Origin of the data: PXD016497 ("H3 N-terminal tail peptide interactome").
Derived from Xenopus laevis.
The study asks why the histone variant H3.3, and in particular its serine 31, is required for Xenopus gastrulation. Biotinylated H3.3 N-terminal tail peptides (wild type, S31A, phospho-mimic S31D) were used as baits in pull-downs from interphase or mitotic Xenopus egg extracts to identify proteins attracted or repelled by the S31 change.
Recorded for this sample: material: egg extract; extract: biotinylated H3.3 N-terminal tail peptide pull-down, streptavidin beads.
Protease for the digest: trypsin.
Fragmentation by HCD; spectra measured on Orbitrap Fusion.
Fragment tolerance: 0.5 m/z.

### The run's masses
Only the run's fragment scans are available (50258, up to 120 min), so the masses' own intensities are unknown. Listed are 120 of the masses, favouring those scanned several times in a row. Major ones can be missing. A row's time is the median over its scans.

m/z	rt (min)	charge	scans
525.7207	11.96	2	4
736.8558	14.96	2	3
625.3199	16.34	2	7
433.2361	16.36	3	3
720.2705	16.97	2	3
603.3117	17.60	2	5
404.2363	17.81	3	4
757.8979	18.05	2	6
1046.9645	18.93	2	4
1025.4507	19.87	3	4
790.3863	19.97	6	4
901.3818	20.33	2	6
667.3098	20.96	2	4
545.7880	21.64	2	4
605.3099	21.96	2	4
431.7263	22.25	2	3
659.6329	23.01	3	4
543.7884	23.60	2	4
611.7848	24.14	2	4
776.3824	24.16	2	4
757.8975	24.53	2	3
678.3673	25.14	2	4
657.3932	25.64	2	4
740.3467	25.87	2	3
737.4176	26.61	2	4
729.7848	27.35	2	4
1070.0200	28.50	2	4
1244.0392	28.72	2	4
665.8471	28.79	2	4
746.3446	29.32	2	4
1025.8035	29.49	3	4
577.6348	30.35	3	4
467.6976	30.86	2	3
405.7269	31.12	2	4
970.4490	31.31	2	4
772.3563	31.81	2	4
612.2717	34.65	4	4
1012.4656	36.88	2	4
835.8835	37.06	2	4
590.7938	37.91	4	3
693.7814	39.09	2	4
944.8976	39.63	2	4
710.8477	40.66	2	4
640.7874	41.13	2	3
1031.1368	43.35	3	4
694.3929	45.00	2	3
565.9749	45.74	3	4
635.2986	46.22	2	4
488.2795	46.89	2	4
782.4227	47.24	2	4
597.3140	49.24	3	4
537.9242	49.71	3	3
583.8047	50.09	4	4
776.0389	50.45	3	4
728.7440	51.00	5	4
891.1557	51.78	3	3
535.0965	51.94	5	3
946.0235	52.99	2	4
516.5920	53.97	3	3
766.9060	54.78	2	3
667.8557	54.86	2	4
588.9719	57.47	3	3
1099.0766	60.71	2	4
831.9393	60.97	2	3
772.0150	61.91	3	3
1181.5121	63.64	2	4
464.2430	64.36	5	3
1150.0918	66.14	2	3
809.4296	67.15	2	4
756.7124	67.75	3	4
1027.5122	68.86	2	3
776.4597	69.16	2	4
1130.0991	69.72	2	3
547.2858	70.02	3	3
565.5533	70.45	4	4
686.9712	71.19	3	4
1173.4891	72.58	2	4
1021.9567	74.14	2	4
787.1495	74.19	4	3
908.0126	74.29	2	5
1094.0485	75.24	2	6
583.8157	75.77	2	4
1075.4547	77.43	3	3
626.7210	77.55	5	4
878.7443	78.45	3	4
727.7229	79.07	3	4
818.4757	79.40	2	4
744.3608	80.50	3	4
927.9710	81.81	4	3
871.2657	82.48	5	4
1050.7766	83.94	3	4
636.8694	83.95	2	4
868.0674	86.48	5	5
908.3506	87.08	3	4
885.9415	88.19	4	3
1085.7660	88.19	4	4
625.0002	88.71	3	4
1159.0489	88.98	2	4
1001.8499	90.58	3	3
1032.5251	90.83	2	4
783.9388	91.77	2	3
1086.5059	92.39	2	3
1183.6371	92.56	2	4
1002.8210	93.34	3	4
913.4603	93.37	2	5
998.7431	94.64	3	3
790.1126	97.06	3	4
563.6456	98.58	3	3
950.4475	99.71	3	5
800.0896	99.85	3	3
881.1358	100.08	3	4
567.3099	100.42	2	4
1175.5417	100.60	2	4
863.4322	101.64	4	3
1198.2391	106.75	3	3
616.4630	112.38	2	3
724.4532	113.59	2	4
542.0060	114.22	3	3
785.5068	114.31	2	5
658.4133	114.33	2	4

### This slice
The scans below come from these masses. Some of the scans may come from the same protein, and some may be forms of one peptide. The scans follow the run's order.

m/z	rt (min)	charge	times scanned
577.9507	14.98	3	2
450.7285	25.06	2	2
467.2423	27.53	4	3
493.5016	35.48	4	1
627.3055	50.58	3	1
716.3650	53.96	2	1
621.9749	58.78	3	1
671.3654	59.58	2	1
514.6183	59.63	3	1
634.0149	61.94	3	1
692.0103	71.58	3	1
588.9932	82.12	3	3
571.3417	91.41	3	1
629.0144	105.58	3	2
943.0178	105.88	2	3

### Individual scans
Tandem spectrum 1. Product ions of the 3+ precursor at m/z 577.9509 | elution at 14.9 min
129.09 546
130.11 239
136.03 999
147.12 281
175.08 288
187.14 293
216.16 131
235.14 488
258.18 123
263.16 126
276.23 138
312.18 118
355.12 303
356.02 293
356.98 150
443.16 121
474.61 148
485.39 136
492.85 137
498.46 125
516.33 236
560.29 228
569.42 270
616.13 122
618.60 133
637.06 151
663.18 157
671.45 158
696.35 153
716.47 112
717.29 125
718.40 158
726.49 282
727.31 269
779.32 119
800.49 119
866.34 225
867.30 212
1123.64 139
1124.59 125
Interpreted peaks:
mz,ion
129.09,y1-H2O
136.03,imm Y
147.12,y1
235.14,a2
263.16,b2
276.23,y2-H2O
671.45,y12²⁺
696.35,b6
726.49,y13-H2O²⁺
779.32,y6
866.34,b8 or y7
1123.64,y10
1124.59,y10 isotope
Matches:
#1 VYQSMSGISNENKFK, very strong, 99%

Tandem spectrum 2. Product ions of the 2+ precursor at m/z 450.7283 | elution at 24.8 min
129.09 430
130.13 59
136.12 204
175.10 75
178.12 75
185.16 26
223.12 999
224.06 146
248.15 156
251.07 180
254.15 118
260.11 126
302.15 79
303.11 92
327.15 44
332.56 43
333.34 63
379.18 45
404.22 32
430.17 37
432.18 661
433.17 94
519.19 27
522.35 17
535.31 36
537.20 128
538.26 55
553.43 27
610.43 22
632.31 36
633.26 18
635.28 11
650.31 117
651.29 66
Interpreted peaks:
mz,ion
136.12,imm Y
223.12,a2
248.15,y2
251.07,b2
260.11,y5-H2O²⁺
379.18,y3
432.18,y4-H2O
519.19,y5-H2O
522.35,b5
537.20,y5
538.26,y5 isotope
632.31,y6-H2O
635.28,b6-H2O
650.31,y6
Matches:
#1 SYLSAMKT, moderate, 75%

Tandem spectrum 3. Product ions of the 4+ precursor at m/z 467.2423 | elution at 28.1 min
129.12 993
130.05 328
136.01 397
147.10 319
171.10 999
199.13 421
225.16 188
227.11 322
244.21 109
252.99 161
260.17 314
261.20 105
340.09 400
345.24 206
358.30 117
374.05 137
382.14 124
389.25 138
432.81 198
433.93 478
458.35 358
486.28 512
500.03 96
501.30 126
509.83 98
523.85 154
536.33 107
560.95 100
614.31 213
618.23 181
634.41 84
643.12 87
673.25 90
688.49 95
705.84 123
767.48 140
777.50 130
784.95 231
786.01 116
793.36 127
Interpreted peaks:
mz,ion
129.12,y1-H2O
136.01,imm Y
147.10,y1
171.10,a2
199.13,b2
260.17,y2
389.25,y3
486.28,y4
500.03,y12³⁺
523.85,y13³⁺
614.31,y5
705.84,y11²⁺
777.50,y6
784.95,y13²⁺
Matches:
#1 VVVASHDSYMYKPELK, very strong, 99%

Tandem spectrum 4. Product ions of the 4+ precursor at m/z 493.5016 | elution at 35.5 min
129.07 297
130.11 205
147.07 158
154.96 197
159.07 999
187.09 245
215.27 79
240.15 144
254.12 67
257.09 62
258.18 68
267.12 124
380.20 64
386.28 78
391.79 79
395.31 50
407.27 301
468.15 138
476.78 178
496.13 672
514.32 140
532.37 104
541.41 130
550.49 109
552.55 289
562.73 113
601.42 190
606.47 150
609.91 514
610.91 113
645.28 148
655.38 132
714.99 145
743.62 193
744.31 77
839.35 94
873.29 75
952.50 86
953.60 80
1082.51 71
Interpreted peaks:
mz,ion
129.07,y1-H2O
147.07,y1
159.07,imm W
187.09,b2
257.09,y2-H2O
258.18,y2-NH3
386.28,y3-NH3
391.79,y6²⁺
407.27,y10³⁺
468.15,b4-H2O
476.78,y8²⁺
496.13,y13³⁺
514.32,y4-NH3
532.37,y9-H2O²⁺
541.41,y9²⁺
609.91,y10²⁺
645.28,y5
714.99,y12²⁺
743.62,y13²⁺
839.35,y7
952.50,y8
Matches:
#1 EGLWGPIHELGHNQQQK, very strong, 99%

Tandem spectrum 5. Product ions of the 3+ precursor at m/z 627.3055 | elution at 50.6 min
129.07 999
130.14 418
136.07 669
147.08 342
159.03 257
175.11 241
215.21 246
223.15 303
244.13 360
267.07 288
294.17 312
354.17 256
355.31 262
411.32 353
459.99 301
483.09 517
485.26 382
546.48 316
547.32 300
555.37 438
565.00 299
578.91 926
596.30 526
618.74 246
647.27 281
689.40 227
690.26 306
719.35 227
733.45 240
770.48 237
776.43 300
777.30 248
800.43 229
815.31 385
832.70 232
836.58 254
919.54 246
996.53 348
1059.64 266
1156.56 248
Interpreted peaks:
mz,ion
129.07,y1-H2O
147.08,y1
159.03,imm W
294.17,y2
354.17,b3
411.32,b7²⁺
459.99,b8²⁺
483.09,b4
555.37,y13³⁺
578.91,y9²⁺
596.30,b5
618.74,b11-NH3²⁺ or b11-H2O²⁺
815.31,y6
832.70,y13²⁺
1156.56,y9
Matches:
#1 SEHELKPPFSTWM[Oxidation]FK, very strong, 99%

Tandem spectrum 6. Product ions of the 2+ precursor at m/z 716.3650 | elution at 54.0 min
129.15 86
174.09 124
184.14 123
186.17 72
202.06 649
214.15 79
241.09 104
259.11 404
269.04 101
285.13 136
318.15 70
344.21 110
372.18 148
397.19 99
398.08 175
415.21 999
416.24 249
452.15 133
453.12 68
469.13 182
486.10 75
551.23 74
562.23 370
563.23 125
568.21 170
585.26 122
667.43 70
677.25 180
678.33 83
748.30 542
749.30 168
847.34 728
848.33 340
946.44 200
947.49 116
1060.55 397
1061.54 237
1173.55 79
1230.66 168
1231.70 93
Interpreted peaks:
mz,ion
129.15,y1-H2O
174.09,a2
184.14,b2-H2O
202.06,b2
241.09,b3-H2O
259.11,b3
318.15,y3
344.21,a4
372.18,b4
397.19,y4-H2O
398.08,y4-NH3
415.21,y4
416.24,y4 isotope
469.13,b5-NH3
486.10,b5
562.23,y5
563.23,y5 isotope
568.21,b6-NH3
585.26,b6
667.43,b7-NH3
677.25,y6
678.33,y6 isotope
748.30,y7
749.30,y7 isotope
847.34,y8
848.33,y8 isotope
946.44,y9
947.49,y9 isotope
1060.55,y10
1061.54,y10 isotope
1173.55,y11
1230.66,y12
1231.70,y12 isotope
Matches:
#1 NSGLNVVADFPGNK, very strong, 99%

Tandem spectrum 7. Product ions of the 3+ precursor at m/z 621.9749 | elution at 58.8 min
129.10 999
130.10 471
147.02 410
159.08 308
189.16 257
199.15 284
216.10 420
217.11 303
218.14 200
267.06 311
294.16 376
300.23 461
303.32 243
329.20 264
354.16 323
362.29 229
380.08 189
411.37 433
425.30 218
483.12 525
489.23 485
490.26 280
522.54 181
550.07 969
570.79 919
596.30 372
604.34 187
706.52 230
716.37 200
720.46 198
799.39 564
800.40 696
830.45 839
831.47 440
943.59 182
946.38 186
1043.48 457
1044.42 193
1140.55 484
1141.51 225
Against scan 5, the neutral mass is about 15.99 Da lighter. Shared peaks include that scan's b3, b4, b5, b7²⁺, y1 and y2. Moved by the same mass, divided by the ion's charge: scan 5's y6 to 799.39, y9 to 1140.55, y9²⁺ to 570.79, y13³⁺ to 550.07.
Interpreted peaks:
mz,ion
129.10,y1-H2O
147.02,y1
159.08,imm W
189.16,a2
199.15,b2-H2O
294.16,y2
354.16,b3
411.37,b7²⁺
425.30,y3
483.12,b4
522.54,y8²⁺
550.07,y13³⁺
570.79,y9²⁺
596.30,b5
720.46,b12²⁺
799.39,y6
946.38,y7
1043.48,y8
1044.42,y8 isotope
1140.55,y9
1141.51,y9 isotope
Matches:
#1 SEHELKPPFSTWMFK, very strong, 99%

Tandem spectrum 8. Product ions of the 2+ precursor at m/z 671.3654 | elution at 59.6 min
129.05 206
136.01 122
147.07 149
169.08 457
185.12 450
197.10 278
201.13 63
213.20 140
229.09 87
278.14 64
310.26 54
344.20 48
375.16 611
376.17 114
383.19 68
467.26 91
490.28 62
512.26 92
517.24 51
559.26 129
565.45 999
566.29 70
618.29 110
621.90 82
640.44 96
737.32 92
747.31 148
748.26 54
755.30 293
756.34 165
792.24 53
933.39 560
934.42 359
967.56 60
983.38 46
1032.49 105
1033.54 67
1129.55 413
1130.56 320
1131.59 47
Interpreted peaks:
mz,ion
129.05,y1-H2O
147.07,y1
185.12,a2
213.20,b2
278.14,y2
310.26,b3
375.16,y3
376.17,y3 isotope
467.26,y7²⁺
490.28,y4
517.24,y8²⁺
565.45,y9²⁺
618.29,y5
621.90,y10²⁺
747.31,y6
748.26,y6 isotope
933.39,y7
934.42,y7 isotope
967.56,b8
1032.49,y8
1033.54,y8 isotope
1129.55,y9
1130.56,y9 isotope
Matches:
#1 VLPVWEKDPMK, very strong, 99%

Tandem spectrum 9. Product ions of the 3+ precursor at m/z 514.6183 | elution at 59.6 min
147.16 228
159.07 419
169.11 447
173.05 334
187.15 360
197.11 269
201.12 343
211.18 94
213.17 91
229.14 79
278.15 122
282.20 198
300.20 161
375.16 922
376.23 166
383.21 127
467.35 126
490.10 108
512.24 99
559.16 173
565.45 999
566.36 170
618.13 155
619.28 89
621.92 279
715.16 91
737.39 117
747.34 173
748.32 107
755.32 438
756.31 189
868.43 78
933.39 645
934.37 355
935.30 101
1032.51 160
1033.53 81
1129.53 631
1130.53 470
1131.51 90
Compared with scan 8, this peptide measures about 200.12 Da heavier. Shared peaks include scan 8's y4, y6, y7, y7²⁺, y8, y9, y9²⁺ and y10²⁺.
Interpreted peaks:
mz,ion
147.16,y1
159.07,imm W
173.05,a2
201.12,b2
278.15,y2
282.20,b3-H2O
300.20,b3
375.16,y3
376.23,y3 isotope
467.35,y7²⁺
490.10,y4
565.45,y9²⁺
621.92,y10²⁺
715.16,y12²⁺
747.34,y6
748.32,y6 isotope
933.39,y7
934.37,y7 isotope
1032.51,y8
1033.53,y8 isotope
1129.53,y9
1130.53,y9 isotope
Matches:
#1 LSVLPVWEKDPMK, very strong, 99%

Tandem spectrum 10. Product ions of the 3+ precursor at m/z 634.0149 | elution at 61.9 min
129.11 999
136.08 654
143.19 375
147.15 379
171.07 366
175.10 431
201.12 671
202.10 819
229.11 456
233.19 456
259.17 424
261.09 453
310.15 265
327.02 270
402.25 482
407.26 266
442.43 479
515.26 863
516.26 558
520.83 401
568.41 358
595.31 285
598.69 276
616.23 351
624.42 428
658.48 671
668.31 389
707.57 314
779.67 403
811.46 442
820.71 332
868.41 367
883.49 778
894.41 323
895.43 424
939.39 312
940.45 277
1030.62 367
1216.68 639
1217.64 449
Compared with scan 6, the neutral mass is about 468.31 Da heavier. The peaks in common include scan 6's b2 and b3. Shifted by that mass: that scan's y4 to 883.49 (y8 here), y5 to 1030.62 (y9 here), y7 to 1216.68 (y11 here).
Interpreted peaks:
mz,ion
129.11,y1-H2O
147.15,y1
202.10,b2
259.17,b3
261.09,y2
442.43,y8²⁺
658.48,y12²⁺
707.57,b14²⁺
820.71,b16²⁺
883.49,y8
1030.62,y9
1216.68,y11
1217.64,y11 isotope
Matches:
#1 NSGLNVVADFPGNKILNK, very strong, 99%

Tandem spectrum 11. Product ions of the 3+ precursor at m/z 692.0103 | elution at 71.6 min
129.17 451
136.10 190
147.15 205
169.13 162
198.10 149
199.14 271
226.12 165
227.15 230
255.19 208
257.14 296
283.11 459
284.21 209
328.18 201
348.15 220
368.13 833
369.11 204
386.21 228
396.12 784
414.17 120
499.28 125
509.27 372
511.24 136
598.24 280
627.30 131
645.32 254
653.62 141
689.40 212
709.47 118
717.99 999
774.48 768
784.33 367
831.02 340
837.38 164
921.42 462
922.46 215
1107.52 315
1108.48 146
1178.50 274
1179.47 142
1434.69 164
Interpreted peaks:
mz,ion
129.17,y1-H2O
136.10,imm Y
147.15,y1
169.13,b2-H2O
226.12,b3-H2O
283.11,b4-H2O
348.15,y3
386.21,a5
396.12,b5-H2O
414.17,b5
499.28,a6
509.27,b6-H2O
511.24,y4
598.24,y5
653.62,y10²⁺
689.40,y11²⁺
717.99,y12²⁺
774.48,y13²⁺
784.33,y6
831.02,y14²⁺
921.42,y7
922.46,y7 isotope
1107.52,y8
1108.48,y8 isotope
1178.50,y9
1179.47,y9 isotope
1434.69,y12
Matches:
#1 EGGGLLIGAQAWHWSYSNK, very strong, 99%

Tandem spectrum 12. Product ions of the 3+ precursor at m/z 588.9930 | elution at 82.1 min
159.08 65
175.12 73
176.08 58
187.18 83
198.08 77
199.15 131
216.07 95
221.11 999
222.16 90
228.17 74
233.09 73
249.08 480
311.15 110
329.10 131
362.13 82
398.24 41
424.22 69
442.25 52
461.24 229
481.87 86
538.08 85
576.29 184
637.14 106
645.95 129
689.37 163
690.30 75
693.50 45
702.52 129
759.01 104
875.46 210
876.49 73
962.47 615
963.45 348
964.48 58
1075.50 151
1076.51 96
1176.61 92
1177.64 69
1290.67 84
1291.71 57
Interpreted peaks:
mz,ion
159.08,imm W
175.12,y1
221.11,a2
249.08,b2
362.13,b3
461.24,y4
481.87,y8²⁺
576.29,y5
645.95,y11²⁺
689.37,y6
693.50,y12-H2O²⁺
702.52,y12²⁺
759.01,y13²⁺
875.46,y7
876.49,y7 isotope
962.47,y8
963.45,y8 isotope
1075.50,y9
1176.61,y10
1177.64,y10 isotope
1290.67,y11
1291.71,y11 isotope
Matches:
#1 TFILNTISWLDTGKR, very strong, 99%

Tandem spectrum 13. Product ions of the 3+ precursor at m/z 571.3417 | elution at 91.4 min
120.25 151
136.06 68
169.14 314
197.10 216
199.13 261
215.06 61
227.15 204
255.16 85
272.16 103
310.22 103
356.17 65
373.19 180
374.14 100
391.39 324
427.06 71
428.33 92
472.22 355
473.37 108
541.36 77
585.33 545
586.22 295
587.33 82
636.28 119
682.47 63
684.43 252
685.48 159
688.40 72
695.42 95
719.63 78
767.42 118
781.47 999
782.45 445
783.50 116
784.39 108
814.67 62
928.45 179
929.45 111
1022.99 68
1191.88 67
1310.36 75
Interpreted peaks:
mz,ion
120.25,imm F
199.13,a2
227.15,b2
255.16,y2-NH3
272.16,y2
356.17,y3-NH3
373.19,y3
391.39,y7²⁺
472.22,y4
473.37,y4 isotope
585.33,y5
636.28,y12²⁺
684.43,y6
695.42,b7-H2O
767.42,b8-NH3
781.47,y7
782.45,y7 isotope
928.45,y8
929.45,y8 isotope
Matches:
#1 LLITGNTAFPVLVTPR, very strong, 99%

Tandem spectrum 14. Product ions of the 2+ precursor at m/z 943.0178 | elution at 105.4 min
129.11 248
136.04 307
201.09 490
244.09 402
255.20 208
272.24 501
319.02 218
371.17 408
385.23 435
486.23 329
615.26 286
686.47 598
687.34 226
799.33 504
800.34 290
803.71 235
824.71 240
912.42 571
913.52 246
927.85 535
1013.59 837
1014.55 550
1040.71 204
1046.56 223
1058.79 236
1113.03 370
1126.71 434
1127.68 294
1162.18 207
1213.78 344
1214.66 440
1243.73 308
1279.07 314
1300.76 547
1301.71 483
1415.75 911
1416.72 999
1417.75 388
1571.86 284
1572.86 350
Interpreted peaks:
mz,ion
201.09,b2
255.20,y2-NH3
272.24,y2
371.17,b4
385.23,y3
486.23,y4
615.26,y5
686.47,y6
687.34,y6 isotope
799.33,y7
800.34,y7 isotope
912.42,y8
913.52,y8 isotope
1013.59,y9
1014.55,y9 isotope
1126.71,y10
1127.68,y10 isotope
1213.78,y11
1300.76,y12
1301.71,y12 isotope
1415.75,y13
1416.72,y13 isotope
1571.86,y15
Matches:
#1 AEIGVDSSLTLLAETLPR, very strong, 99%

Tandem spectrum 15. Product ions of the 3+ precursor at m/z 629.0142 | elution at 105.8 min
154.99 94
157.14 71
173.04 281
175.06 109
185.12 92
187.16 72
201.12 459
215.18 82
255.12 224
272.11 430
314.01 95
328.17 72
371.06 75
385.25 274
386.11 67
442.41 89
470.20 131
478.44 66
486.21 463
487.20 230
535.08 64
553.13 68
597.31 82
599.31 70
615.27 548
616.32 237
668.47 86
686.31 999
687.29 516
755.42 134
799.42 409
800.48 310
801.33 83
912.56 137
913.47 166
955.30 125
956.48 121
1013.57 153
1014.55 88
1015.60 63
Same neutral mass as scan 14, in a different charge state and at about the same time. Shared peaks include scan 14's y2, y3, y4, y5, y6, y7, y8 and y9.
Interpreted peaks:
mz,ion
157.14,y1-H2O
173.04,a2
175.06,y1
201.12,b2
255.12,y2-NH3
272.11,y2
314.01,b3
371.06,b4
385.25,y3
386.11,y3 isotope
470.20,b5
478.44,b10-H2O²⁺
486.21,y4
597.31,y5-H2O
615.27,y5
616.32,y5 isotope
686.31,y6
687.29,y6 isotope
799.42,y7
912.56,y8
1013.57,y9
1014.55,y9 isotope
Matches:
#1 AEIGVDSSLTLLAETLPR, very strong, 99%

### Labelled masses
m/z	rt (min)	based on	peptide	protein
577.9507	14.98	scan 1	VYQSMSGISNENKFK	TRPM8 channel-associated factor homolog (A0A1L8GZZ1)
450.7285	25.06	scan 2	SYLSAMKT (uncertain)	TRPM8 channel-associated factor homolog (A0A1L8GZZ1), if the peptide is right
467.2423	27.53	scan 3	VVVASHDSYMYKPELK	TRPM8 channel-associated factor homolog (A0A1L8GZZ1)
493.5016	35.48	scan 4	EGLWGPIHELGHNQQQK	TRPM8 channel-associated factor homolog (A0A1L8GZZ1)
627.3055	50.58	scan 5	SEHELKPPFSTWM[Oxidation]FK	TRPM8 channel-associated factor homolog (A0A1L8GZZ1)
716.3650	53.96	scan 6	NSGLNVVADFPGNK	TRPM8 channel-associated factor homolog (A0A1L8GZZ1)
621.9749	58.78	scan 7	SEHELKPPFSTWMFK	TRPM8 channel-associated factor homolog (A0A1L8GZZ1)
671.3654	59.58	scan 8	VLPVWEKDPMK	TRPM8 channel-associated factor homolog (A0A1L8GZZ1)
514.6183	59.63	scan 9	LSVLPVWEKDPMK	TRPM8 channel-associated factor homolog (A0A1L8GZZ1)
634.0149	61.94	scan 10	NSGLNVVADFPGNKILNK	TRPM8 channel-associated factor homolog (A0A1L8GZZ1)
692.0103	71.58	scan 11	EGGGLLIGAQAWHWSYSNK	TRPM8 channel-associated factor homolog (A0A1L8GZZ1)
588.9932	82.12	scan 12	TFILNTISWLDTGKR	TRPM8 channel-associated factor homolog (A0A1L8GZZ1)
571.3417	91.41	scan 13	LLITGNTAFPVLVTPR	TRPM8 channel-associated factor homolog (A0A1L8GZZ1)
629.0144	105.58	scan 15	AEIGVDSSLTLLAETLPR	TRPM8 channel-associated factor homolog (A0A1L8GZZ1)
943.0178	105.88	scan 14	AEIGVDSSLTLLAETLPR	TRPM8 channel-associated factor homolog (A0A1L8GZZ1)

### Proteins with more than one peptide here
- Scans 1, 3, 4, 5, 6, 7, 8, 9, 10, 11, 12, 13, 14 and 15: 12 peptides of TRPM8 channel-associated factor homolog (LOC108711268, A0A1L8GZZ1). These scans cover residues 28-43, 89-106, 143-161, 263-293, 364-381, 423-437, 734-750, 835-849 and 884-896 of its 904 residues. Scan 2 may belong here too.